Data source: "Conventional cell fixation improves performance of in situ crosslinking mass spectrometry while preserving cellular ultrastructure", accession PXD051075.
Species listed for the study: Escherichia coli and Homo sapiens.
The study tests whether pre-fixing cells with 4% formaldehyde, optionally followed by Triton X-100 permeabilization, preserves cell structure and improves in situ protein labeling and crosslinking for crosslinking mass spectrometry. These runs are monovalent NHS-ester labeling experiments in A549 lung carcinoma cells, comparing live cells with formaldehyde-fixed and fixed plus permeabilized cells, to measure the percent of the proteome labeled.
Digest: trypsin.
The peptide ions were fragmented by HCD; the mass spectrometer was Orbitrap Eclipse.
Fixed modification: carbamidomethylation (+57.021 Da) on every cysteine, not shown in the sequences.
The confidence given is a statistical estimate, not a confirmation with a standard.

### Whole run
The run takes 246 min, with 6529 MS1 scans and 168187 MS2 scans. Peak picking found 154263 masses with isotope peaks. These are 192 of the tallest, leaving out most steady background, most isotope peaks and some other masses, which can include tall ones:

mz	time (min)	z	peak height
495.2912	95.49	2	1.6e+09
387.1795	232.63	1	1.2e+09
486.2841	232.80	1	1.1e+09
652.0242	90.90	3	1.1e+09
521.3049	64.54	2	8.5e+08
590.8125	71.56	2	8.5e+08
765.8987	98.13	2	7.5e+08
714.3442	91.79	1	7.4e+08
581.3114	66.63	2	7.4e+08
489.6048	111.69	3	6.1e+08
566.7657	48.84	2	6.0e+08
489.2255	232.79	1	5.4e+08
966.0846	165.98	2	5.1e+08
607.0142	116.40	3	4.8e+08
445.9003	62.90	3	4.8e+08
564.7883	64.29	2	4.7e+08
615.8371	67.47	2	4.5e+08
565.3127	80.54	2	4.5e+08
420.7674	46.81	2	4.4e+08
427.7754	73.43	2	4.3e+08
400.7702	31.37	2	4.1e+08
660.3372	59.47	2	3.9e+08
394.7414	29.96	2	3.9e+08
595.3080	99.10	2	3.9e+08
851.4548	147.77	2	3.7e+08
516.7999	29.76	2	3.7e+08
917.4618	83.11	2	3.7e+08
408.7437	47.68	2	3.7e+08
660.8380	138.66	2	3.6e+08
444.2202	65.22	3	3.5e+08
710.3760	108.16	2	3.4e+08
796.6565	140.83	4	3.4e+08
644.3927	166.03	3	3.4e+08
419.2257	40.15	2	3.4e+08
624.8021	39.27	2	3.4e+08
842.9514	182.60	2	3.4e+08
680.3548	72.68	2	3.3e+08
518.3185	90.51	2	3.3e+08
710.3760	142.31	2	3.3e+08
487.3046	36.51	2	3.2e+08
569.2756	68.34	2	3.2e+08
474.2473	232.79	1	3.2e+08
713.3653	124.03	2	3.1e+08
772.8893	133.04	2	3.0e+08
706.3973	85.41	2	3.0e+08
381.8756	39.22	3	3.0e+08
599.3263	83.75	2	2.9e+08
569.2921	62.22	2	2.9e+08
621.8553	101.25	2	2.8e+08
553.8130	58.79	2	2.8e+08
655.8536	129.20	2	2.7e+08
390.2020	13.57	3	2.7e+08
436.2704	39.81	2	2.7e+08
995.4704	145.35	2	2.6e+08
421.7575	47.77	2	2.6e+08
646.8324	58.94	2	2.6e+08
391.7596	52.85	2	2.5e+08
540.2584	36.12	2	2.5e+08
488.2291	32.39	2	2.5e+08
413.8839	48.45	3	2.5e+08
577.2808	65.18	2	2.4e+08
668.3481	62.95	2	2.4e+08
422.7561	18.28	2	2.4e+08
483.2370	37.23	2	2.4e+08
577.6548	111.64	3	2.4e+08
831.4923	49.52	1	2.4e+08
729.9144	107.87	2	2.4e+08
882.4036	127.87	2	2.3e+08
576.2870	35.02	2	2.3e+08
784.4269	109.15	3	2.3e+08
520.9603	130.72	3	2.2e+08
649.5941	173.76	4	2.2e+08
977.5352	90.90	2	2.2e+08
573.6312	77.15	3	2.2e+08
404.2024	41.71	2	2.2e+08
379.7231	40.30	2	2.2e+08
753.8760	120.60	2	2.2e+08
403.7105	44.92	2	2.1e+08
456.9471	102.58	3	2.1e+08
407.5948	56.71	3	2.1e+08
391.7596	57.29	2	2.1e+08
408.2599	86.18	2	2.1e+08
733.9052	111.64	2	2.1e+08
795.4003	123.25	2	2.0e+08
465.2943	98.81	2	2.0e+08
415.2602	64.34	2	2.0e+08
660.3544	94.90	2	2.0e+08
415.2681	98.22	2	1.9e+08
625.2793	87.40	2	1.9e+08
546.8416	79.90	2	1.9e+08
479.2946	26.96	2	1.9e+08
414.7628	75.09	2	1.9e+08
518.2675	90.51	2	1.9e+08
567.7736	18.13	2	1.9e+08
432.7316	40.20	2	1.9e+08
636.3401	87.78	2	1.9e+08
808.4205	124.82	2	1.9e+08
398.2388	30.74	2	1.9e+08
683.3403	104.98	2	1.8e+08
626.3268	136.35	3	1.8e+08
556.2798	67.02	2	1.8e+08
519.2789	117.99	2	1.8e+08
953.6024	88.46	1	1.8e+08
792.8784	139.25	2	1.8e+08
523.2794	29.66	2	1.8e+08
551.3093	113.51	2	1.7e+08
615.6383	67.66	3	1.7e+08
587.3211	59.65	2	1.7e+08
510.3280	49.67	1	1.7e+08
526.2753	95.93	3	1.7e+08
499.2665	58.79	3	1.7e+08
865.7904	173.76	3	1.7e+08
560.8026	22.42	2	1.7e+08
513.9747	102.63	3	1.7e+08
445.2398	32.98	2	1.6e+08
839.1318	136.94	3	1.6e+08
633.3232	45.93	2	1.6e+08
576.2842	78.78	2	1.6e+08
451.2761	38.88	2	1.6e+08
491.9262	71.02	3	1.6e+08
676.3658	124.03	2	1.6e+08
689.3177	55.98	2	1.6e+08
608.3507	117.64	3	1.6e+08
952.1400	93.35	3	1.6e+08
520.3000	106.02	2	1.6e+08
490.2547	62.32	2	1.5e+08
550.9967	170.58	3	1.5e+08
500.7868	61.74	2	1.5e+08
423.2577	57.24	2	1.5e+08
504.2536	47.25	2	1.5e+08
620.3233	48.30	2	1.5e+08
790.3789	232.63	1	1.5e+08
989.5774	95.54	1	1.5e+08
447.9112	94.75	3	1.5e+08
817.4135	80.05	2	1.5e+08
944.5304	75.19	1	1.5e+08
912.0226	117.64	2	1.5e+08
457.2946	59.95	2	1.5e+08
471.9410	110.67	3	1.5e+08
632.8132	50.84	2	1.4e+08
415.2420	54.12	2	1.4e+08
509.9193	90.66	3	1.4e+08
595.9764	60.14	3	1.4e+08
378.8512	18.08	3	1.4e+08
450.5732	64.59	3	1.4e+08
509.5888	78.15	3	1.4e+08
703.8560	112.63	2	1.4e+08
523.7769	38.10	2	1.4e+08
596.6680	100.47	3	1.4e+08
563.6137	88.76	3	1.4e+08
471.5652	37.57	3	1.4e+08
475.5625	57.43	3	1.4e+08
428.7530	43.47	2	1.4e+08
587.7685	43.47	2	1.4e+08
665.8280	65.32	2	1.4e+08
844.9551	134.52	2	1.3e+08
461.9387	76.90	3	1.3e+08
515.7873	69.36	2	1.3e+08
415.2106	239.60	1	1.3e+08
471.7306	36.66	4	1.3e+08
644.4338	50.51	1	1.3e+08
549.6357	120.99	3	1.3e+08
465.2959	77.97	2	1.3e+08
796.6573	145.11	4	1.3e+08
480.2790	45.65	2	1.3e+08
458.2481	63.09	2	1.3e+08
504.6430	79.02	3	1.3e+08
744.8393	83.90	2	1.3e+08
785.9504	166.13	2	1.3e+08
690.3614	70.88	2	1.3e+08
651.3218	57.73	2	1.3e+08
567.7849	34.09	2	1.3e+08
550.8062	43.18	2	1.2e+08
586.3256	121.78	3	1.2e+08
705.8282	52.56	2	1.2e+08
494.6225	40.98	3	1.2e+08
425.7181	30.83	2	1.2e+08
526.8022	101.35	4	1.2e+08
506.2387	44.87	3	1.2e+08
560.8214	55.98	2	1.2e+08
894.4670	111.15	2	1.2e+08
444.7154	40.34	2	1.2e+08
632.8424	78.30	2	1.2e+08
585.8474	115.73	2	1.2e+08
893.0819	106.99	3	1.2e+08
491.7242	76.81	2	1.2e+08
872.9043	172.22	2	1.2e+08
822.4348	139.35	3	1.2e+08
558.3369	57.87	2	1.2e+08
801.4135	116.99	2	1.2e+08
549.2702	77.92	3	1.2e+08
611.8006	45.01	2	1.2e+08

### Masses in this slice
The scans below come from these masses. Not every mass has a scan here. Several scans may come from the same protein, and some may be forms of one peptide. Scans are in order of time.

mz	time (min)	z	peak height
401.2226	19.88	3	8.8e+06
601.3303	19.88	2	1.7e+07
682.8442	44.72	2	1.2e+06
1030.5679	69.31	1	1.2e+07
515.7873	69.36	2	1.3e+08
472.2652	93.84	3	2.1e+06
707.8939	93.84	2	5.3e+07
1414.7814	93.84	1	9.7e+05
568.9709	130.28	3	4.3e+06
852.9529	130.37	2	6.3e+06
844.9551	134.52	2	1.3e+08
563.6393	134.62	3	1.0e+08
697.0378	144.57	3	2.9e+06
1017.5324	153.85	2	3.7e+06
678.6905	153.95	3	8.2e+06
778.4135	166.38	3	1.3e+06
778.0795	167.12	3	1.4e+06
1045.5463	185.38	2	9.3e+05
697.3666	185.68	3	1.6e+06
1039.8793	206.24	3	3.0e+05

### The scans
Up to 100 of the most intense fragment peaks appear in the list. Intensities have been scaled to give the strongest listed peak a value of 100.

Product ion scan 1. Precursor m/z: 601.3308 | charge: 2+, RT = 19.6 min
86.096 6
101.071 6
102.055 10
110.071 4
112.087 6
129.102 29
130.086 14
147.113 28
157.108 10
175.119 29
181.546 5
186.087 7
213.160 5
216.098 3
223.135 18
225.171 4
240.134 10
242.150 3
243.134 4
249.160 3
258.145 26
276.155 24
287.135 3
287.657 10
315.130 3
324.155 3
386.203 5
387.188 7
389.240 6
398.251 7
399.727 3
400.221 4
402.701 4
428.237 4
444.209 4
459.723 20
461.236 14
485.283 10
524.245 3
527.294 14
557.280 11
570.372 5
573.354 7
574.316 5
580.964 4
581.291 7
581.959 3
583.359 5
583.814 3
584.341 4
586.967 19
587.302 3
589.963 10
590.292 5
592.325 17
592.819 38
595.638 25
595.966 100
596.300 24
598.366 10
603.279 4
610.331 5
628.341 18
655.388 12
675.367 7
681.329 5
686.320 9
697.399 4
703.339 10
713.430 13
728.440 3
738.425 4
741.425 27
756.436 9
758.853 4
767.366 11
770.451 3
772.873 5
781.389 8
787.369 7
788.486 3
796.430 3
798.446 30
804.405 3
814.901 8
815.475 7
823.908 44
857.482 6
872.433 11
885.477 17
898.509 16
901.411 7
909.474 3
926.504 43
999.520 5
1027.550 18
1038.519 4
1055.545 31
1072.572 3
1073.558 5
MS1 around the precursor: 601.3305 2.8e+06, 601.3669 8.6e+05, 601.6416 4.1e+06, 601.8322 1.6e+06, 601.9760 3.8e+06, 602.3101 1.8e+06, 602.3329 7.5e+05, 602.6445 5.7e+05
Possible identities:
- RQLETLGQEK 0.99
Source protein: Keratin, type II cytoskeletal 8 (KRT8, P05787) (or a close relative)
Assigned peaks: 147.113 -> y1 | 276.155 -> y2 | 461.236 -> y4 | 574.316 -> y5 | 675.367 -> y6 | 804.405 -> y7 | 398.251 -> b3 | 527.294 -> b4 | 628.341 -> b5 | 741.425 -> b6 | 798.446 -> b7 | 399.727 -> b7++ | 926.504 -> b8 | 1055.545 -> b9 | 129.102 -> y1-H2O | 130.086 -> y1-NH3 | 258.145 -> y2-H2O | 386.203 -> y3-H2O | 387.188 -> y3-NH3 | 444.209 -> y4-NH3 | 1027.550 -> y9-H2O | 610.331 -> b5-H2O | 909.474 -> b8-NH3 | 1038.519 -> b9-NH3 | 713.430 -> a6 | 770.451 -> a7 | 898.509 -> a8 | 592.325 -> prec-H2O++ | 592.819 -> prec-NH3++ | 315.130 -> internal GQE | 400.221 -> internal TLGQ | 86.096 -> imm(L/I) | 101.071 -> imm(Q) | 102.055 -> imm(E) | 112.087 -> imm(R-NH3)
Probable co-eluting peptide: RLQSIGTENTEENRR (3+), giving 175.119 -> y1 | 485.283 -> b4 | 598.366 -> b5 | 655.388 -> b6 | 756.436 -> b7 | 885.477 -> b8 | 999.520 -> b9

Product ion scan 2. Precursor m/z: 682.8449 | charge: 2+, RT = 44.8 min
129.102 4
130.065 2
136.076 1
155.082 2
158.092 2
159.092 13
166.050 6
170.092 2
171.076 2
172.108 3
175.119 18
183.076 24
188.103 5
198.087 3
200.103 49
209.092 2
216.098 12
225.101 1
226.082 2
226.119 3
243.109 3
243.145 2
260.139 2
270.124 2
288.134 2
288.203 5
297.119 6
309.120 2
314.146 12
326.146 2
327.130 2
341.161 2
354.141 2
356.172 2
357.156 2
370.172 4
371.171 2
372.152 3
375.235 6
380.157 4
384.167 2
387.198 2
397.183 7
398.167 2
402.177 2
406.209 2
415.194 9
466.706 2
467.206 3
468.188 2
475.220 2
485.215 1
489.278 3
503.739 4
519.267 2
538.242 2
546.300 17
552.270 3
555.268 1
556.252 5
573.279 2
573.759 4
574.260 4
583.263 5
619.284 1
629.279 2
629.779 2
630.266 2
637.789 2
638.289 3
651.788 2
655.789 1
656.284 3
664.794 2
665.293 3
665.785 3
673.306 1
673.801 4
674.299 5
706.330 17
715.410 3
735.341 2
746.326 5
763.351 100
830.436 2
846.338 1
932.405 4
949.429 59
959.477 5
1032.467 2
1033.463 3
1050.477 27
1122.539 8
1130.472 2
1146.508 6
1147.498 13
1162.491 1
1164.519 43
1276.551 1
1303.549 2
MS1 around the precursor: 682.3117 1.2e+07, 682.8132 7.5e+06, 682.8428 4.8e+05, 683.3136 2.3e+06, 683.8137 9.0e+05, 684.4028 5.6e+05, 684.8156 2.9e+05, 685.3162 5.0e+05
Possible identities:
- NKYEDEINK(+56.03)R 0.40
Source protein: Keratin, type II cytoskeletal 8 (KRT8, P05787) (or a close relative), if the peptide is right
Assigned peaks: 175.119 -> y1 | 715.410 -> y5 | 830.436 -> y6 | 959.477 -> y7 | 1122.539 -> y8 | 243.145 -> b2 | 406.209 -> b3 | 158.092 -> y1-NH3 | 226.119 -> b2-NH3 | 136.076 -> imm(Y)

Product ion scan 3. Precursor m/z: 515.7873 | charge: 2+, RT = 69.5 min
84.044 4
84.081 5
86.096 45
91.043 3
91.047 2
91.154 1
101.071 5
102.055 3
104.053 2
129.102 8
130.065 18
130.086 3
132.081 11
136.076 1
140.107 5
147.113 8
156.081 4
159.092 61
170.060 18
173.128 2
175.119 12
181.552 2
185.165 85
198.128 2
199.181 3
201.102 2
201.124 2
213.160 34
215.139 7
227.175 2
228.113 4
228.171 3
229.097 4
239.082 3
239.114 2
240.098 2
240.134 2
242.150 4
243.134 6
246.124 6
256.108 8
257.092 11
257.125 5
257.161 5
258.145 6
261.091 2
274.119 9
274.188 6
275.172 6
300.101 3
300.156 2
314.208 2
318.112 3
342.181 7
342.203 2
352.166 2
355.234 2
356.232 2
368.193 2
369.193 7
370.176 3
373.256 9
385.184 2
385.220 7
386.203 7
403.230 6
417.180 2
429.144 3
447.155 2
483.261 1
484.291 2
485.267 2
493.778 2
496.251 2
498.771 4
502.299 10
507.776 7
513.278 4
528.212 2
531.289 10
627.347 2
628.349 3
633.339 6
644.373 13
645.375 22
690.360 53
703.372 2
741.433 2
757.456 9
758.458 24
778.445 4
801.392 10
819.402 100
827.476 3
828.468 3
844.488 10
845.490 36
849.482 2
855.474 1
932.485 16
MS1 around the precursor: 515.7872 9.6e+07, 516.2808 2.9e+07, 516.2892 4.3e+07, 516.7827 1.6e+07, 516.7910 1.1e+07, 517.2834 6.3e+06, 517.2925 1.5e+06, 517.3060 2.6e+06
Possible identities:
- WSLLQQQK 0.99
Source protein: Keratin, type II cytoskeletal 8 (KRT8, P05787) (or a close relative)
Assigned peaks: 147.113 -> y1 | 275.172 -> y2 | 403.230 -> y3 | 531.289 -> y4 | 644.373 -> y5 | 757.456 -> y6 | 844.488 -> y7 | 274.119 -> b2 | 628.349 -> b5 | 129.102 -> y1-H2O | 130.086 -> y1-NH3 | 257.161 -> y2-H2O | 258.145 -> y2-NH3 | 385.220 -> y3-H2O | 386.203 -> y3-NH3 | 513.278 -> y4-H2O | 627.347 -> y5-NH3 | 256.108 -> b2-H2O | 369.193 -> b3-H2O | 246.124 -> a2 | 314.208 -> internal SLL | 355.234 -> internal LLQ | 385.184 -> internal QQQ | 84.044 -> imm(Q-NH3) | 84.081 -> imm(K-NH3) | 86.096 -> imm(L/I) | 101.071 -> imm(Q) | 159.092 -> imm(W)

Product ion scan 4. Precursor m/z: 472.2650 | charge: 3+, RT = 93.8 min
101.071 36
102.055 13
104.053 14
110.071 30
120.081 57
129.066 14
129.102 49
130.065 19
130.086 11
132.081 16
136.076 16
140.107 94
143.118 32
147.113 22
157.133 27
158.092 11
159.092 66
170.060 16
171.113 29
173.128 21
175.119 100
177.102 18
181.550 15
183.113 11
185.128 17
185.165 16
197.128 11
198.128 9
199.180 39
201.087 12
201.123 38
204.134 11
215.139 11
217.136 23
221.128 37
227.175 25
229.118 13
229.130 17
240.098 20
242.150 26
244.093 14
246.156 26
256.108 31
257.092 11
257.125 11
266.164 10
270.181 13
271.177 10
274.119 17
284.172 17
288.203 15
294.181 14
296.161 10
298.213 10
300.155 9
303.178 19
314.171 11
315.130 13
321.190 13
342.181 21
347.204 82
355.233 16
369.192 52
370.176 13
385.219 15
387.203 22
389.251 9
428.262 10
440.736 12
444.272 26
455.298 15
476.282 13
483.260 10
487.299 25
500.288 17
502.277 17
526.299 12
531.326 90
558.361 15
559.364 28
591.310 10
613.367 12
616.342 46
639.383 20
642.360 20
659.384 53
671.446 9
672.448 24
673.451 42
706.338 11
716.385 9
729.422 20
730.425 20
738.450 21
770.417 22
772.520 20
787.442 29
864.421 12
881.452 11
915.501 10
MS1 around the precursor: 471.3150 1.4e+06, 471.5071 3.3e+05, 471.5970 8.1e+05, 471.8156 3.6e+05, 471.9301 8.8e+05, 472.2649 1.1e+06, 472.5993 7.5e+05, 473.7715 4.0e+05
Compared with scan 3, this peptide measures about 384.21 Da heavier. Recurring here: that scan's b2. Moved by the same mass: scan 3's y1 to 531.326 (y4 here), y2 to 659.384 (y5 here), y3 to 787.442 (y6 here), y4 to 915.501 (y7 here).
Possible identities:
- WSLLQQQK(+56.03)TAR 0.90
Source protein: Keratin, type II cytoskeletal 8 (KRT8, P05787) (or a close relative)
Assigned peaks: 175.119 -> y1 | 246.156 -> y2 | 347.204 -> y3 | 531.326 -> y4 | 266.164 -> y4++ | 659.384 -> y5 | 787.442 -> y6 | 915.501 -> y7 | 274.119 -> b2 | 387.203 -> b3 | 500.288 -> b4 | 158.092 -> y1-NH3 | 229.130 -> y2-NH3 | 642.360 -> y5-NH3 | 321.190 -> y5-H2O++ | 770.417 -> y6-NH3 | 385.219 -> y6-H2O++ | 256.108 -> b2-H2O | 369.192 -> b3-H2O | 355.233 -> internal LLQ | 101.071 -> imm(Q) | 159.092 -> imm(W)

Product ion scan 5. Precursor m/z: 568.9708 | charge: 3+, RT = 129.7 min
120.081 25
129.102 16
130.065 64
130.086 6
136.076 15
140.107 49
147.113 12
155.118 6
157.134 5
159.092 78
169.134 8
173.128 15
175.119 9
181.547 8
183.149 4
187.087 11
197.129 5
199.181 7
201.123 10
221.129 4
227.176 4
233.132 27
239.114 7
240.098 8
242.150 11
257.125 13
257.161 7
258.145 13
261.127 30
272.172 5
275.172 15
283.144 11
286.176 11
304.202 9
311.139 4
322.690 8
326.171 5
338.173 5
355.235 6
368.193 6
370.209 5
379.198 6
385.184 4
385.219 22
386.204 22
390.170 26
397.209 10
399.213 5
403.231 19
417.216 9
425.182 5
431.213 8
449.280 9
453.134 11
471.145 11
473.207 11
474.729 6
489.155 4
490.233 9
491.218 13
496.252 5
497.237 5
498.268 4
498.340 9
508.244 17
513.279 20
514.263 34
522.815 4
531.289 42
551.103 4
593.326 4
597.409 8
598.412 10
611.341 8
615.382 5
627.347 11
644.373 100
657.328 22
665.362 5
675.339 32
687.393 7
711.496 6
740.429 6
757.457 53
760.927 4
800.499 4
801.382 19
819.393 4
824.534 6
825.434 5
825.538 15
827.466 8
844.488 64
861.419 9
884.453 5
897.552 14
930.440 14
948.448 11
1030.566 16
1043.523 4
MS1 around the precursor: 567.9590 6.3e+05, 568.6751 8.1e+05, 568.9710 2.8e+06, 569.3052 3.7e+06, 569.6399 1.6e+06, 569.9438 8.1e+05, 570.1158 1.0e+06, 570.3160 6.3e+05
Compared with scan 3, this peptide measures about 674.33 Da heavier. Shared peaks include scan 3's y1, y2, y3, y4, y5, y6 and y7. Shifted by that mass: scan 3's b2 to 948.448 (b7 here).
Possible identities:
- M(+15.99)LETK(+56.03)WSLLQQQK 0.90
Source protein: Keratin, type II cytoskeletal 8 (KRT8, P05787) (or a close relative)
Assigned peaks: 147.113 -> y1 | 275.172 -> y2 | 403.231 -> y3 | 531.289 -> y4 | 644.373 -> y5 | 322.690 -> y5++ | 757.457 -> y6 | 844.488 -> y7 | 1030.566 -> y8 | 261.127 -> b2 | 390.170 -> b3 | 491.218 -> b4 | 675.339 -> b5 | 338.173 -> b5++ | 861.419 -> b6 | 431.213 -> b6++ | 948.448 -> b7 | 474.729 -> b7++ | 129.102 -> y1-H2O | 130.086 -> y1-NH3 | 257.161 -> y2-H2O | 258.145 -> y2-NH3 | 385.219 -> y3-H2O | 386.204 -> y3-NH3 | 513.279 -> y4-H2O | 514.263 -> y4-NH3 | 627.347 -> y5-NH3 | 740.429 -> y6-NH3 | 827.466 -> y7-NH3 | 197.129 -> b2-CH4SO | 326.171 -> b3-CH4SO | 473.207 -> b4-H2O | 611.341 -> b5-CH4SO | 657.328 -> b5-H2O | 884.453 -> b7-CH4SO | 930.440 -> b7-H2O | 1043.523 -> b8-H2O | 233.132 -> a2 | 173.128 -> internal SL-CO | 199.181 -> internal LL-CO | 201.123 -> internal SL | 227.176 -> internal LL | 242.150 -> internal LQ | 257.125 -> internal QQ | 286.176 -> internal TK(+56.03) | 355.235 -> internal LLQ | 370.209 -> internal LQQ | 385.184 -> internal QQQ | 498.268 -> internal LQQQ | 159.092 -> imm(W)

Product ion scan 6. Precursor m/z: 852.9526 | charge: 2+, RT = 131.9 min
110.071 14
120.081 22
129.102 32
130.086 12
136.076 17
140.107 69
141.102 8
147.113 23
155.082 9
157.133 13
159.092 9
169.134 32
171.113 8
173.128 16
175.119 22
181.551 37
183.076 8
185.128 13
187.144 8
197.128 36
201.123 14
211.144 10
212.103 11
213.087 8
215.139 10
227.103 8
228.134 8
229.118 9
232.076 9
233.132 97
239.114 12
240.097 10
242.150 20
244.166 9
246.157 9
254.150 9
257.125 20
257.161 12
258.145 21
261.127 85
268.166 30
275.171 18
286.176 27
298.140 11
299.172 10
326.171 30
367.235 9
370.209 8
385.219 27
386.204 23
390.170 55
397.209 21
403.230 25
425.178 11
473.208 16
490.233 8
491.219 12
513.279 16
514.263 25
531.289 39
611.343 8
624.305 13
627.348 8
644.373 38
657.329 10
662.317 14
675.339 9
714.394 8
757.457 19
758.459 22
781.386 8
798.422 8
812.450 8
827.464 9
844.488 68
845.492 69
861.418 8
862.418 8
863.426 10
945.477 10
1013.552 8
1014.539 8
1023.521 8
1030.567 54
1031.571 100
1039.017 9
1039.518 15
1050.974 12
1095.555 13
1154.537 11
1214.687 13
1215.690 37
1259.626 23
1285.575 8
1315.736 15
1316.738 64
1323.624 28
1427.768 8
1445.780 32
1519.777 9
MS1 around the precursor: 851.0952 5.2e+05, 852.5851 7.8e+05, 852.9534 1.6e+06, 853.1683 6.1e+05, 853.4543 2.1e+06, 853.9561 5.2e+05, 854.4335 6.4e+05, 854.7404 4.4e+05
Same neutral mass as scan 5, at another charge, but 2 min later. Shared peaks include scan 5's y1, y2, y3, y4, y5, y6, y7 and y8.
Possible identities:
- M(+15.99)LETK(+56.03)WSLLQQQK 0.90
Source protein: Keratin, type II cytoskeletal 8 (KRT8, P05787) (or a close relative)
Assigned peaks: 147.113 -> y1 | 275.171 -> y2 | 403.230 -> y3 | 531.289 -> y4 | 644.373 -> y5 | 757.457 -> y6 | 844.488 -> y7 | 1030.567 -> y8 | 1214.687 -> y9 | 1315.736 -> y10 | 261.127 -> b2 | 390.170 -> b3 | 491.219 -> b4 | 675.339 -> b5 | 861.418 -> b6 | 129.102 -> y1-H2O | 130.086 -> y1-NH3 | 257.161 -> y2-H2O | 258.145 -> y2-NH3 | 385.219 -> y3-H2O | 386.204 -> y3-NH3 | 513.279 -> y4-H2O | 514.263 -> y4-NH3 | 627.348 -> y5-NH3 | 827.464 -> y7-NH3 | 197.128 -> b2-CH4SO | 326.171 -> b3-CH4SO | 473.208 -> b4-H2O | 611.343 -> b5-CH4SO | 657.329 -> b5-H2O | 233.132 -> a2 | 370.209 -> internal LQQ | 159.092 -> imm(W) | 845.492 -> y7 isotope | 862.418 -> b6 isotope

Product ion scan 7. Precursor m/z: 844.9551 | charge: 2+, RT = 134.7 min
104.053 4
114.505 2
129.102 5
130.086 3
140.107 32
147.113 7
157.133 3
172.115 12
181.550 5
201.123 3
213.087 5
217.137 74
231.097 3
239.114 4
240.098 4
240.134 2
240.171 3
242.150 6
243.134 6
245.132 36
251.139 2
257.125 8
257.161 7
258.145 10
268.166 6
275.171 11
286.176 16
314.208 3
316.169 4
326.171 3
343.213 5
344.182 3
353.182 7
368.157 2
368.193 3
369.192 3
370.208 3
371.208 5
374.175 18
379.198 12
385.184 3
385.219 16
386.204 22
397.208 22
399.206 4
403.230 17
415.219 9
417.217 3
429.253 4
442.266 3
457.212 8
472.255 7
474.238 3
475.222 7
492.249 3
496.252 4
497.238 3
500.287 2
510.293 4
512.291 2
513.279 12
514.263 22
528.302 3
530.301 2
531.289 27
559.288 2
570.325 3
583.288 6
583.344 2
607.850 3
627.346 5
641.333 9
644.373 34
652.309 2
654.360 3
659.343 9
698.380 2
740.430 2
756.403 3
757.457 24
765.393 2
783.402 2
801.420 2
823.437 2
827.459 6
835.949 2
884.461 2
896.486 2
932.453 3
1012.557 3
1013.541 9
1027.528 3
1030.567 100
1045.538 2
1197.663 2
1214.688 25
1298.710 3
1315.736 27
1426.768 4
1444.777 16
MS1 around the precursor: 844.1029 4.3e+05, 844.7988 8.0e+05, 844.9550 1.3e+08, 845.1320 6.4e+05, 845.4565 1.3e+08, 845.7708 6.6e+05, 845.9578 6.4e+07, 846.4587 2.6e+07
Relative to scan 5, the neutral mass is about 15.99 Da lighter. The peaks in common include that scan's y1, y2, y3, y4, y5, y6 and y8. Moved by the same mass: scan 5's b2 to 245.132, b3 to 374.175, b4 to 475.222, b5 to 659.343, b7 to 932.453.
Possible identities:
- MLETK(+56.03)WSLLQQQK 0.90
Source protein: Keratin, type II cytoskeletal 8 (KRT8, P05787) (or a close relative)
Assigned peaks: 147.113 -> y1 | 275.171 -> y2 | 403.230 -> y3 | 531.289 -> y4 | 644.373 -> y5 | 757.457 -> y6 | 1030.567 -> y8 | 1214.688 -> y9 | 607.850 -> y9++ | 1315.736 -> y10 | 1444.777 -> y11 | 245.132 -> b2 | 374.175 -> b3 | 475.222 -> b4 | 659.343 -> b5 | 932.453 -> b7 | 1045.538 -> b8 | 129.102 -> y1-H2O | 130.086 -> y1-NH3 | 257.161 -> y2-H2O | 258.145 -> y2-NH3 | 385.219 -> y3-H2O | 386.204 -> y3-NH3 | 513.279 -> y4-H2O | 514.263 -> y4-NH3 | 627.346 -> y5-NH3 | 740.430 -> y6-NH3 | 827.459 -> y7-NH3 | 1012.557 -> y8-H2O | 1013.541 -> y8-NH3 | 1197.663 -> y9-NH3 | 1298.710 -> y10-NH3 | 1426.768 -> y11-H2O | 457.212 -> b4-H2O | 641.333 -> b5-H2O | 1027.528 -> b8-H2O | 217.137 -> a2 | 835.949 -> prec-H2O++ | 201.123 -> internal SL | 213.087 -> internal ET-H2O | 231.097 -> internal ET | 242.150 -> internal LQ | 243.134 -> internal LE | 257.125 -> internal QQ | 268.166 -> internal TK(+56.03)-H2O | 286.176 -> internal TK(+56.03) | 314.208 -> internal SLL | 326.171 -> internal LET-H2O | 343.213 -> internal K(+56.03)W-CO | 344.182 -> internal LET | 370.208 -> internal LQQ | 371.208 -> internal K(+56.03)W | 385.184 -> internal QQQ | 397.208 -> internal ETK(+56.03)-H2O | 415.219 -> internal ETK(+56.03) | 442.266 -> internal SLLQ | 472.255 -> internal TK(+56.03)W | 500.287 -> internal WSLL | 528.302 -> internal LETK(+56.03) | 559.288 -> internal TK(+56.03)WS | 104.053 -> imm(M)

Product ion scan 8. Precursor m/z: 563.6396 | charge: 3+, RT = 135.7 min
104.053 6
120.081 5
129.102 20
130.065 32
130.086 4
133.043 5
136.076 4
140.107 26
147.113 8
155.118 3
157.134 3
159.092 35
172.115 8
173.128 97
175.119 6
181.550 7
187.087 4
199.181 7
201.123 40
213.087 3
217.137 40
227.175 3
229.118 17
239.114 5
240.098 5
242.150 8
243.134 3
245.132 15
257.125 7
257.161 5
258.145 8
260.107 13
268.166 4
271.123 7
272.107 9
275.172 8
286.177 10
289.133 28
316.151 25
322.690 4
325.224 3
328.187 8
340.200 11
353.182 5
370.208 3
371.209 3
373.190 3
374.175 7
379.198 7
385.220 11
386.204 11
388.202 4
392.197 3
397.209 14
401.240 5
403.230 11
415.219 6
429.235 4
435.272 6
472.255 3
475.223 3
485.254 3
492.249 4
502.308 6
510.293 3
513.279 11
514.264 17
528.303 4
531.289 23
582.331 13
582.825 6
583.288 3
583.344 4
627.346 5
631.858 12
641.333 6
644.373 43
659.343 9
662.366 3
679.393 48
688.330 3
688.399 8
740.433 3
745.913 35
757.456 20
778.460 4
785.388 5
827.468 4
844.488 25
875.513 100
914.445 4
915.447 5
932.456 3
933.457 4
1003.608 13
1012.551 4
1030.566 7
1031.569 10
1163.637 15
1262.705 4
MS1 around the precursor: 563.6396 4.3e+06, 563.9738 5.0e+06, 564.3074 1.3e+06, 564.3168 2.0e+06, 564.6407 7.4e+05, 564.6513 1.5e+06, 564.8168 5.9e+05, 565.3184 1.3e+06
The same neutral mass as scan 7, at another charge. The peaks in common include scan 7's b7, y1, y2, y3, y4, y5, y6 and y8.
Possible identities:
- MLETK(+56.03)WSLLQQQK 0.90
Source protein: Keratin, type II cytoskeletal 8 (KRT8, P05787) (or a close relative)
Assigned peaks: 147.113 -> y1 | 275.172 -> y2 | 403.230 -> y3 | 531.289 -> y4 | 644.373 -> y5 | 322.690 -> y5++ | 757.456 -> y6 | 844.488 -> y7 | 1030.566 -> y8 | 245.132 -> b2 | 374.175 -> b3 | 475.223 -> b4 | 659.343 -> b5 | 932.456 -> b7 | 129.102 -> y1-H2O | 130.086 -> y1-NH3 | 257.161 -> y2-H2O | 258.145 -> y2-NH3 | 385.220 -> y3-H2O | 386.204 -> y3-NH3 | 513.279 -> y4-H2O | 514.264 -> y4-NH3 | 627.346 -> y5-NH3 | 740.433 -> y6-NH3 | 827.468 -> y7-NH3 | 1012.551 -> y8-H2O | 641.333 -> b5-H2O | 914.445 -> b7-H2O | 217.137 -> a2 | 370.208 -> internal LQQ | 397.209 -> internal ETK(+56.03)-H2O | 415.219 -> internal ETK(+56.03) | 472.255 -> internal TK(+56.03)W | 528.303 -> internal LETK(+56.03) | 104.053 -> imm(M) | 159.092 -> imm(W)

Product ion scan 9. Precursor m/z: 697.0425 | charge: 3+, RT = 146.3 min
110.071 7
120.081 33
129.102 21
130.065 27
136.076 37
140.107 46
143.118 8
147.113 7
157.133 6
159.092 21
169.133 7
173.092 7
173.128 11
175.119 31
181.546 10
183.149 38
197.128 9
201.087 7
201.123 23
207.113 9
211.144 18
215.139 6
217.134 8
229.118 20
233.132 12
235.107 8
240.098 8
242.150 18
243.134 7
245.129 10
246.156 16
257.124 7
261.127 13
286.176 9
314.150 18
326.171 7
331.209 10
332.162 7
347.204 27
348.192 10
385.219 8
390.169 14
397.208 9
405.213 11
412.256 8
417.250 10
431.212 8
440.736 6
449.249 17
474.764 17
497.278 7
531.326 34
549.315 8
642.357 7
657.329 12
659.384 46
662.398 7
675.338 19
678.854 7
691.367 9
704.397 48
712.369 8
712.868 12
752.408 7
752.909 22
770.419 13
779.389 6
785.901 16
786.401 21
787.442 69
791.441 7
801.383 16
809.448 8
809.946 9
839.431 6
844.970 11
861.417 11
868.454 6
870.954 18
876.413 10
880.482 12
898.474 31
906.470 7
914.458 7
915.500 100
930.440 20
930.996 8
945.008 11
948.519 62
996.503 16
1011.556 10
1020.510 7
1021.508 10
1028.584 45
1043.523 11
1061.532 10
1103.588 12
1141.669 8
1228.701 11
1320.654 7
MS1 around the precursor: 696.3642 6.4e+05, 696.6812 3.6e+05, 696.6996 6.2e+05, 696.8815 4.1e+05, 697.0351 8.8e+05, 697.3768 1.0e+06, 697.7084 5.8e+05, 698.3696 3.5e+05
Against scan 6, this peptide measures about 384.22 Da heavier. Recurring here: scan 6's b2, b3, b5 and b6. Moved by the same mass: that scan's y1 to 531.326 (y4 here), y2 to 659.384 (y5 here), y3 to 787.442 (y6 here), y4 to 915.500 (y7 here), y5 to 1028.584 (y8 here).
Possible identities:
- M(+15.99)LETK(+56.03)WSLLQQQK(+56.03)TAR 0.90
Source protein: Keratin, type II cytoskeletal 8 (KRT8, P05787) (or a close relative)
Assigned peaks: 175.119 -> y1 | 246.156 -> y2 | 347.204 -> y3 | 531.326 -> y4 | 659.384 -> y5 | 787.442 -> y6 | 915.500 -> y7 | 1028.584 -> y8 | 1141.669 -> y9 | 1228.701 -> y10 | 261.127 -> b2 | 390.169 -> b3 | 675.338 -> b5 | 861.417 -> b6 | 431.212 -> b6++ | 1061.532 -> b8 | 642.357 -> y5-NH3 | 770.419 -> y6-NH3 | 385.219 -> y6-H2O++ | 898.474 -> y7-NH3 | 449.249 -> y7-H2O++ | 1011.556 -> y8-NH3 | 791.441 -> y12-NH3++ | 197.128 -> b2-CH4SO | 326.171 -> b3-CH4SO | 657.329 -> b5-H2O | 930.440 -> b7-H2O | 1043.523 -> b8-H2O | 233.132 -> a2 | 691.367 -> prec-NH3+++ | 173.092 -> internal TA | 173.128 -> internal SL-CO | 201.123 -> internal SL | 215.139 -> internal LE-CO | 242.150 -> internal LQ | 243.134 -> internal LE | 257.124 -> internal QQ | 286.176 -> internal TK(+56.03) | 159.092 -> imm(W)

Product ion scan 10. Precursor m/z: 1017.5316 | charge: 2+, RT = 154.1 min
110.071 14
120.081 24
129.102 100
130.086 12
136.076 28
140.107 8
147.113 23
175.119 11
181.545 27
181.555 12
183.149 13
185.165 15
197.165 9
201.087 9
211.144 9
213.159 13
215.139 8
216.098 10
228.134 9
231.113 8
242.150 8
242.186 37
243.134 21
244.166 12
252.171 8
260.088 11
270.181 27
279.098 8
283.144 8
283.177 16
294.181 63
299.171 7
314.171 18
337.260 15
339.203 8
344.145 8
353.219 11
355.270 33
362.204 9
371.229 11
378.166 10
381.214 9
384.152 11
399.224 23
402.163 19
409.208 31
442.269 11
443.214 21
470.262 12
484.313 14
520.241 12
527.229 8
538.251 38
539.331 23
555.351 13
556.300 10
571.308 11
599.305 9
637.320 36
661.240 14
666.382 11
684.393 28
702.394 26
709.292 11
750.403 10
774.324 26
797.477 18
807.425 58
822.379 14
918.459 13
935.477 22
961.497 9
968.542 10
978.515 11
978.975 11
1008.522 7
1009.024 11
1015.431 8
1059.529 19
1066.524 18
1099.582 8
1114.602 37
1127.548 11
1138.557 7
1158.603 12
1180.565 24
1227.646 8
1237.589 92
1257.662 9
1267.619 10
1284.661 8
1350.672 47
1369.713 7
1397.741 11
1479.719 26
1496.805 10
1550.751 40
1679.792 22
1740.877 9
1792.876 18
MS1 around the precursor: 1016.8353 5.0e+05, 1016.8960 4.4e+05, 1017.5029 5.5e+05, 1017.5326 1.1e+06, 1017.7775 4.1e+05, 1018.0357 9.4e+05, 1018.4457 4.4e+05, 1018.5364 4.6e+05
Possible identities:
- LKLEAELGNMQGLVEDFK 0.99
Source protein: Keratin, type II cytoskeletal 8 (KRT8, P05787) (or a close relative)
Assigned peaks: 147.113 -> y1 | 294.181 -> y2 | 409.208 -> y3 | 538.251 -> y4 | 637.320 -> y5 | 750.403 -> y6 | 807.425 -> y7 | 935.477 -> y8 | 1066.524 -> y9 | 1180.565 -> y10 | 1237.589 -> y11 | 1350.672 -> y12 | 1479.719 -> y13 | 1550.751 -> y14 | 1679.792 -> y15 | 1792.876 -> y16 | 242.186 -> b2 | 355.270 -> b3 | 484.313 -> b4 | 555.351 -> b5 | 684.393 -> b6 | 797.477 -> b7 | 968.542 -> b9 | 1099.582 -> b10 | 1227.646 -> b11 | 1284.661 -> b12 | 1397.741 -> b13 | 1496.805 -> b14 | 1740.877 -> b16 | 129.102 -> y1-H2O | 130.086 -> y1-NH3 | 520.241 -> y4-H2O | 918.459 -> y8-NH3 | 337.260 -> b3-H2O | 666.382 -> b6-H2O | 1008.522 -> prec-H2O++ | 1009.024 -> prec-NH3++ | 185.165 -> internal LV-CO | 201.087 -> internal EA | 213.159 -> internal LV | 215.139 -> internal LE-CO | 243.134 -> internal LE | 270.181 -> internal GLV | 299.171 -> internal QGL | 314.171 -> internal LEA | 344.145 -> internal VED | 353.219 -> internal KLE-H2O | 371.229 -> internal KLE | 399.224 -> internal GLVE | 442.269 -> internal KLEA | 443.214 -> internal LEAE | 120.081 -> imm(F)

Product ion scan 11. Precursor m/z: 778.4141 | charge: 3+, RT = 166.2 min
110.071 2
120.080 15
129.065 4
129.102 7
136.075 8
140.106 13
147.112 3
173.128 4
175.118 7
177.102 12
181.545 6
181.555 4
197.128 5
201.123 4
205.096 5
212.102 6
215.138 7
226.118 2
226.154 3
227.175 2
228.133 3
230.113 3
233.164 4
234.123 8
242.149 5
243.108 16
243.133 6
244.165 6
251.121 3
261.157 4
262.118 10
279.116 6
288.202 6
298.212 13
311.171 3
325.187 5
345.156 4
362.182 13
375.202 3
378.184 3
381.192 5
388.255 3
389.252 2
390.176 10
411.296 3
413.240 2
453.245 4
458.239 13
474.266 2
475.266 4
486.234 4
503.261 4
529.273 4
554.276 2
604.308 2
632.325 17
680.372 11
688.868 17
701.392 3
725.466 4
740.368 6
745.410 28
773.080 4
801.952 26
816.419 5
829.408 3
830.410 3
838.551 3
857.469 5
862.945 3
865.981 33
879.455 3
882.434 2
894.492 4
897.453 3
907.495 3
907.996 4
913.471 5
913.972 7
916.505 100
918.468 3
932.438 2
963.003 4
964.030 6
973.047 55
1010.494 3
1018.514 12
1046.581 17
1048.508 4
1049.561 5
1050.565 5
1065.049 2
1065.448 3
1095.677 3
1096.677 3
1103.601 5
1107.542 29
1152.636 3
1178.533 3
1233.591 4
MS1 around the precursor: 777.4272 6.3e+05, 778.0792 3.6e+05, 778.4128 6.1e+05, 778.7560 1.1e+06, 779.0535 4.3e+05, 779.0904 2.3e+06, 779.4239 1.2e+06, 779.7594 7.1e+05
Possible identities:
- LK(+56.03)LEAELGNMQGLVEDFKNK as its M+1 isotope 0.40
Source protein: Keratin, type II cytoskeletal 8 (KRT8, P05787) (or a close relative), if the peptide is right
Assigned peaks: 147.112 -> y1 | 261.157 -> y2 | 389.252 -> y3 | 879.455 -> y7 | 1049.561 -> y9 | 740.368 -> y13++ | 298.212 -> b2 | 411.296 -> b3 | 129.102 -> y1-H2O | 120.080 -> imm(F) | 1050.565 -> y9 isotope

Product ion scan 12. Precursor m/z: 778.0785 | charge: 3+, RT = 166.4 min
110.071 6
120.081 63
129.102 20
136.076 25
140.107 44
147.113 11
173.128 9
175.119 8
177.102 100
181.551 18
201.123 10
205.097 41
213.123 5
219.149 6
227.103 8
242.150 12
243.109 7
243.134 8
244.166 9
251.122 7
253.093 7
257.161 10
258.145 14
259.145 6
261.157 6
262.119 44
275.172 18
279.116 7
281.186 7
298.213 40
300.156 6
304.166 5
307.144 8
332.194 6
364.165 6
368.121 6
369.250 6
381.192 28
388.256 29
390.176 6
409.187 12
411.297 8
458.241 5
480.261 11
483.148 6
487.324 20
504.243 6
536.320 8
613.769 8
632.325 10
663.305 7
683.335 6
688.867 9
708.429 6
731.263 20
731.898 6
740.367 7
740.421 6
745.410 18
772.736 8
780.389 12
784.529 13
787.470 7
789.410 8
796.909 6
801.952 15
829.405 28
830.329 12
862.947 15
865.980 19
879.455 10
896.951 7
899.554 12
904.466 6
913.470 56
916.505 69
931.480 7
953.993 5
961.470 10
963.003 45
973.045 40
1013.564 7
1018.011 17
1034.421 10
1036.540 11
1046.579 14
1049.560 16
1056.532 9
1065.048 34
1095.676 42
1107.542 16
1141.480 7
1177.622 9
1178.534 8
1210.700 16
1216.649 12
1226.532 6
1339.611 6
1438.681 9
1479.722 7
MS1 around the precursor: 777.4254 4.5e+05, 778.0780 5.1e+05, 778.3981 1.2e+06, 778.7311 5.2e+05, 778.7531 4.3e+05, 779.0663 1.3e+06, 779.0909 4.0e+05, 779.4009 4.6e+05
Possible identities:
- LK(+56.03)LEAELGNMQGLVEDFKNK 0.90
Source protein: Keratin, type II cytoskeletal 8 (KRT8, P05787) (or a close relative)
Assigned peaks: 147.113 -> y1 | 261.157 -> y2 | 536.320 -> y4 | 780.389 -> y6 | 879.455 -> y7 | 1049.560 -> y9 | 1177.622 -> y10 | 1479.722 -> y13 | 740.367 -> y13++ | 796.909 -> y14++ | 896.951 -> y16++ | 961.470 -> y17++ | 1018.011 -> y18++ | 298.213 -> b2 | 411.297 -> b3 | 740.421 -> b6 | 1036.540 -> b18++ | 129.102 -> y1-H2O | 281.186 -> b2-NH3 | 120.081 -> imm(F)

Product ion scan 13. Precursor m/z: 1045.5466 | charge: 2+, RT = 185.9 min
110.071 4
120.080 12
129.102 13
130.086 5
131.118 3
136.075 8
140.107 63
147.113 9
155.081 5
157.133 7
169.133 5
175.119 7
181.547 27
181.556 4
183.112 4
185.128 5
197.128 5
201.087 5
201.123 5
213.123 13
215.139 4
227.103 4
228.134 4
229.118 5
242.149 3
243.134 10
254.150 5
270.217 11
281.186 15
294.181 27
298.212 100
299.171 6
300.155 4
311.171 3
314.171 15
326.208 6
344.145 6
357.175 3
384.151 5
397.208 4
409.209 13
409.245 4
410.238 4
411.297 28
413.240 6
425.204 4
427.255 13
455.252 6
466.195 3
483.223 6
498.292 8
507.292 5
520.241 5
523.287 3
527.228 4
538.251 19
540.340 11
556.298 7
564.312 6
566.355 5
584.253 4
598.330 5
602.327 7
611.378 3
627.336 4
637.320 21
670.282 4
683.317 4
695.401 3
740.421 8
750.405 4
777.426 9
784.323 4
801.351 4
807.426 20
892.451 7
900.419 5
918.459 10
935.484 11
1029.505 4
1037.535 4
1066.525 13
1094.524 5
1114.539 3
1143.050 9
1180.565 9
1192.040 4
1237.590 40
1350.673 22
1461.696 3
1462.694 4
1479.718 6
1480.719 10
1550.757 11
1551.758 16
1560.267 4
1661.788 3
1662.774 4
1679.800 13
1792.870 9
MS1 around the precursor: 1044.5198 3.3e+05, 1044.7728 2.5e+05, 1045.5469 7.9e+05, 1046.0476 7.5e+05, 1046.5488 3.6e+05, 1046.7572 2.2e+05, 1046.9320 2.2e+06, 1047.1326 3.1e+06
Relative to scan 10, the neutral mass is about 56.03 Da heavier. Shared peaks include that scan's y9, y10, y11, y12, y13, y14, y15 and y16. Moved by the same mass: that scan's b2 to 298.212, b3 to 411.297, b4 to 540.340, b5 to 611.378, b6 to 740.421.
Possible identities:
- LK(+56.03)LEAELGNMQGLVEDFK 0.90
Source protein: Keratin, type II cytoskeletal 8 (KRT8, P05787) (or a close relative)
Assigned peaks: 147.113 -> y1 | 294.181 -> y2 | 409.209 -> y3 | 538.251 -> y4 | 637.320 -> y5 | 750.405 -> y6 | 807.426 -> y7 | 935.484 -> y8 | 1066.525 -> y9 | 1180.565 -> y10 | 1237.590 -> y11 | 1350.673 -> y12 | 1479.718 -> y13 | 1550.757 -> y14 | 1679.800 -> y15 | 1792.870 -> y16 | 298.212 -> b2 | 411.297 -> b3 | 540.340 -> b4 | 611.378 -> b5 | 740.421 -> b6 | 129.102 -> y1-H2O | 130.086 -> y1-NH3 | 520.241 -> y4-H2O | 918.459 -> y8-NH3 | 1461.696 -> y13-H2O | 1462.694 -> y13-NH3 | 1661.788 -> y15-H2O | 1662.774 -> y15-NH3 | 281.186 -> b2-NH3 | 270.217 -> a2 | 201.087 -> internal EA | 201.123 -> internal VE-CO | 215.139 -> internal LE-CO | 229.118 -> internal VE | 243.134 -> internal LE | 299.171 -> internal QGL | 300.155 -> internal ELG | 314.171 -> internal LEA | 344.145 -> internal VED | 409.245 -> internal K(+56.03)LE-H2O | 427.255 -> internal K(+56.03)LE | 498.292 -> internal K(+56.03)LEA | 120.080 -> imm(F) | 1480.719 -> y13 isotope | 1551.758 -> y14 isotope

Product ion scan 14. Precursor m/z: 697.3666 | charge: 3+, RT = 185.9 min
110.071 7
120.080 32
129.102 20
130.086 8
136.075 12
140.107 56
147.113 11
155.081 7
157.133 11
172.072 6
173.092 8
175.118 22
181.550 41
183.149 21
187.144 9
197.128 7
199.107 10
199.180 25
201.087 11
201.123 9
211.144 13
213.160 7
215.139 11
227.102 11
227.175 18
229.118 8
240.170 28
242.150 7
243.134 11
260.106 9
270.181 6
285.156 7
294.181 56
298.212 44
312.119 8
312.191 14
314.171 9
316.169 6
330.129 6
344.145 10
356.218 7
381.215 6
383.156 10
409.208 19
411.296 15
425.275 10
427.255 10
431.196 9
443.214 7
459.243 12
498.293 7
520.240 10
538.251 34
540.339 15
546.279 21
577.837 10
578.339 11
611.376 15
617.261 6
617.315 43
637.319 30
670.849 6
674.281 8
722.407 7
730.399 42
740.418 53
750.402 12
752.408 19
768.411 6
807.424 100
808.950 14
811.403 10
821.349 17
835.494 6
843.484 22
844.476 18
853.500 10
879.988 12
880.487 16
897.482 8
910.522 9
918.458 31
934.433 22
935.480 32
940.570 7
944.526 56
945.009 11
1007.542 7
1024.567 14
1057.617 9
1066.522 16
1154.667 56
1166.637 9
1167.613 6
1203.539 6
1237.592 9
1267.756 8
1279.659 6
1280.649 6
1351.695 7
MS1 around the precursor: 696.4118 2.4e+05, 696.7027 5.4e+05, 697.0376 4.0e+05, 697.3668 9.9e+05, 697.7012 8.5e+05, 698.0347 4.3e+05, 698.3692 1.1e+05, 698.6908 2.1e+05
The same neutral mass as scan 13, in a different charge state and at about the same time. Shared peaks include scan 13's y3, y4, y5, y6, y7, y8, y9 and y11.
Possible identities:
- LK(+56.03)LEAELGNMQGLVEDFK 0.85
Source protein: Keratin, type II cytoskeletal 8 (KRT8, P05787) (or a close relative)
Assigned peaks: 147.113 -> y1 | 294.181 -> y2 | 409.208 -> y3 | 538.251 -> y4 | 637.319 -> y5 | 750.402 -> y6 | 807.424 -> y7 | 935.480 -> y8 | 1066.522 -> y9 | 1237.592 -> y11 | 298.212 -> b2 | 411.296 -> b3 | 540.339 -> b4 | 611.376 -> b5 | 740.418 -> b6 | 853.500 -> b7 | 427.255 -> b7++ | 910.522 -> b8 | 1024.567 -> b9 | 670.849 -> b12++ | 129.102 -> y1-H2O | 130.086 -> y1-NH3 | 520.240 -> y4-H2O | 918.458 -> y8-NH3 | 459.243 -> y8-H2O++ | 722.407 -> b6-H2O | 835.494 -> b7-H2O | 1007.542 -> b9-NH3 | 768.411 -> b14-NH3++ | 270.181 -> internal GLV | 285.156 -> internal LGN | 312.119 -> internal EAE-H2O | 314.171 -> internal LEA | 330.129 -> internal EAE | 344.145 -> internal VED | 443.214 -> internal LEAE | 498.293 -> internal K(+56.03)LEA | 120.080 -> imm(F)

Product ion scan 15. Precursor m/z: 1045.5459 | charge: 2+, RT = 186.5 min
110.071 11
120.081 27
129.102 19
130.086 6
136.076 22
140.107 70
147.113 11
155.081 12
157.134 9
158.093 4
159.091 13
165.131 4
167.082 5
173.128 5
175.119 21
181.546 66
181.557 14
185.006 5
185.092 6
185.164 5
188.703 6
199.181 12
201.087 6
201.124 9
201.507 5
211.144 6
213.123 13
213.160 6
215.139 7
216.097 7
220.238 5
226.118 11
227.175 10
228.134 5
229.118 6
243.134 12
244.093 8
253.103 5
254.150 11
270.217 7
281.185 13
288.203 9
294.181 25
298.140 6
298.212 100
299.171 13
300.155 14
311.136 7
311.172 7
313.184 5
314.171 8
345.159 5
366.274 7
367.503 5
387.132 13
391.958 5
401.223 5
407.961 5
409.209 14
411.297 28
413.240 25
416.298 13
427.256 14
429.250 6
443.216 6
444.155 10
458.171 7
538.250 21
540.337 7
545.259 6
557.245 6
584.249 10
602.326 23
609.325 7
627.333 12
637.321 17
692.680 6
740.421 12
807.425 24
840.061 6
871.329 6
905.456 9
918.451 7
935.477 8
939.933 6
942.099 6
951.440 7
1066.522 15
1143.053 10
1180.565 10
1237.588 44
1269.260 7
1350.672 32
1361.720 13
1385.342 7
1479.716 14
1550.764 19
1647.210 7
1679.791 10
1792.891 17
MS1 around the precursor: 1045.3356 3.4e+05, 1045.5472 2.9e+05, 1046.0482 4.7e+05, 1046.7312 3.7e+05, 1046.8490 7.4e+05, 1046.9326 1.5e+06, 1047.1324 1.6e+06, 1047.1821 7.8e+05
Same neutral mass as scan 14, at another charge. Recurring here: scan 14's y2, y3, y4, y5, y7, y8, y9 and y11.
Possible identities:
- LK(+56.03)LEAELGNMQGLVEDFK 0.90
Source protein: Keratin, type II cytoskeletal 8 (KRT8, P05787) (or a close relative)
Assigned peaks: 147.113 -> y1 | 294.181 -> y2 | 409.209 -> y3 | 538.250 -> y4 | 637.321 -> y5 | 807.425 -> y7 | 935.477 -> y8 | 1066.522 -> y9 | 1180.565 -> y10 | 1237.588 -> y11 | 1350.672 -> y12 | 1479.716 -> y13 | 1550.764 -> y14 | 1679.791 -> y15 | 1792.891 -> y16 | 298.212 -> b2 | 411.297 -> b3 | 540.337 -> b4 | 740.421 -> b6 | 129.102 -> y1-H2O | 130.086 -> y1-NH3 | 918.451 -> y8-NH3 | 281.185 -> b2-NH3 | 270.217 -> a2 | 299.171 -> internal QGL | 300.155 -> internal ELG | 314.171 -> internal LEA | 427.256 -> internal K(+56.03)LE | 443.216 -> internal LEAE | 120.081 -> imm(F)

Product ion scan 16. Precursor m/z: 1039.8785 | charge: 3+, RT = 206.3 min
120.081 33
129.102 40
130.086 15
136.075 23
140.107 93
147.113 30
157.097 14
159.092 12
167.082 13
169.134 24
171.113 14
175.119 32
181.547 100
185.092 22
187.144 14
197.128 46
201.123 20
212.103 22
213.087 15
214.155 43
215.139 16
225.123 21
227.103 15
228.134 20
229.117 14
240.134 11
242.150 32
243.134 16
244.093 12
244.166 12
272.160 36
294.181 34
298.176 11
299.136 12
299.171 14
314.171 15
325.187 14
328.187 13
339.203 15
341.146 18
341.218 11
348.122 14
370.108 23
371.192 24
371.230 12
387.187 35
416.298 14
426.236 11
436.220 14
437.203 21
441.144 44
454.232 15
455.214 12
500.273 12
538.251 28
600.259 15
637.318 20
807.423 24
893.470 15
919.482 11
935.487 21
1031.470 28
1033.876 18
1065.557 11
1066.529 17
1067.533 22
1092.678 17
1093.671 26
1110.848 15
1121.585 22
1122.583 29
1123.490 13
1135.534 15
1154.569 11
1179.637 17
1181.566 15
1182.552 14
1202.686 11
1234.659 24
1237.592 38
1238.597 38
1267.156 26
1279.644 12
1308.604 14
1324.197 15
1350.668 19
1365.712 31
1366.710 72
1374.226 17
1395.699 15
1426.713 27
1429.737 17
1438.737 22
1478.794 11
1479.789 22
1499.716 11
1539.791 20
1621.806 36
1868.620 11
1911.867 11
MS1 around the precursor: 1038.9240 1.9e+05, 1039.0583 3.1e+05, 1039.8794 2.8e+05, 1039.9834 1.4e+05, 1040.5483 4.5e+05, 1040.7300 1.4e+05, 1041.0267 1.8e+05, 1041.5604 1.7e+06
Possible identities:
- QLETLGQEK(+56.03)LKLEAELGNMQGLVEDFK as its M+1 isotope 0.40
Source protein: Keratin, type II cytoskeletal 8 (KRT8, P05787) (or a close relative), if the peptide is right
Assigned peaks: 147.113 -> y1 | 294.181 -> y2 | 538.251 -> y4 | 637.318 -> y5 | 807.423 -> y7 | 935.487 -> y8 | 1066.529 -> y9 | 1237.592 -> y11 | 1350.668 -> y12 | 242.150 -> b2 | 371.192 -> b3 | 129.102 -> y1-H2O | 130.086 -> y1-NH3 | 1429.737 -> y25-NH3++ | 225.123 -> b2-NH3 | 454.232 -> b4-H2O | 455.214 -> b4-NH3 | 1065.557 -> b9-H2O | 1179.637 -> b10-NH3 | 214.155 -> a2 | 1033.876 -> prec-NH3+++ | 272.160 -> internal TLG | 299.171 -> internal LGQ | 314.171 -> internal LEA | 371.230 -> internal KLE | 120.081 -> imm(F) | 1067.533 -> y9 isotope | 1238.597 -> y11 isotope

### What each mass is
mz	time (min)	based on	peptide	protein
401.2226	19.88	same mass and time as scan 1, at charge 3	RQLETLGQEK	KRT8 (or a close relative)
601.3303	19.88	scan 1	RQLETLGQEK	KRT8 (or a close relative)
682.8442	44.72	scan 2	NKYEDEINK(+56.03)R (only a guess)	KRT8 (or a close relative), if the peptide is right
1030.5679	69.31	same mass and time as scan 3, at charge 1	WSLLQQQK	KRT8 (or a close relative)
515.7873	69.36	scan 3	WSLLQQQK	KRT8 (or a close relative)
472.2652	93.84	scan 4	WSLLQQQK(+56.03)TAR	KRT8 (or a close relative)
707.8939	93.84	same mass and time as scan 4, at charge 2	WSLLQQQK(+56.03)TAR	KRT8 (or a close relative)
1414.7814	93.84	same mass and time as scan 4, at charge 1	WSLLQQQK(+56.03)TAR	KRT8 (or a close relative)
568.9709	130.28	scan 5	M(+15.99)LETK(+56.03)WSLLQQQK	KRT8 (or a close relative)
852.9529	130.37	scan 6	M(+15.99)LETK(+56.03)WSLLQQQK	KRT8 (or a close relative)
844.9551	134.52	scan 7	MLETK(+56.03)WSLLQQQK	KRT8 (or a close relative)
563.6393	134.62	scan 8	MLETK(+56.03)WSLLQQQK	KRT8 (or a close relative)
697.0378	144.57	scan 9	M(+15.99)LETK(+56.03)WSLLQQQK(+56.03)TAR	KRT8 (or a close relative)
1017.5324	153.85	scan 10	LKLEAELGNMQGLVEDFK	KRT8 (or a close relative)
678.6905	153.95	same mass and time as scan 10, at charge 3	LKLEAELGNMQGLVEDFK	KRT8 (or a close relative)
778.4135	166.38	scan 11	LK(+56.03)LEAELGNMQGLVEDFKNK as its M+1 isotope (only a guess)	KRT8 (or a close relative), if the peptide is right
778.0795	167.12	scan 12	LK(+56.03)LEAELGNMQGLVEDFKNK	KRT8 (or a close relative)
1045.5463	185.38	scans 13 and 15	LK(+56.03)LEAELGNMQGLVEDFK	KRT8 (or a close relative)
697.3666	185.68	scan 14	LK(+56.03)LEAELGNMQGLVEDFK	KRT8 (or a close relative)
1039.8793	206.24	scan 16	QLETLGQEK(+56.03)LKLEAELGNMQGLVEDFK as its M+1 isotope (only a guess)	KRT8 (or a close relative), if the peptide is right

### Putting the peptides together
- Scans 1, 3, 4, 5, 6, 7, 8, 9, 10, 12, 13, 14 and 15: 7 peptides of Keratin, type II cytoskeletal 8 (KRT8, P05787). These scans cover residues 118-133 and 149-178 of its 483 residues. Scans 2, 11 and 16 may belong here too.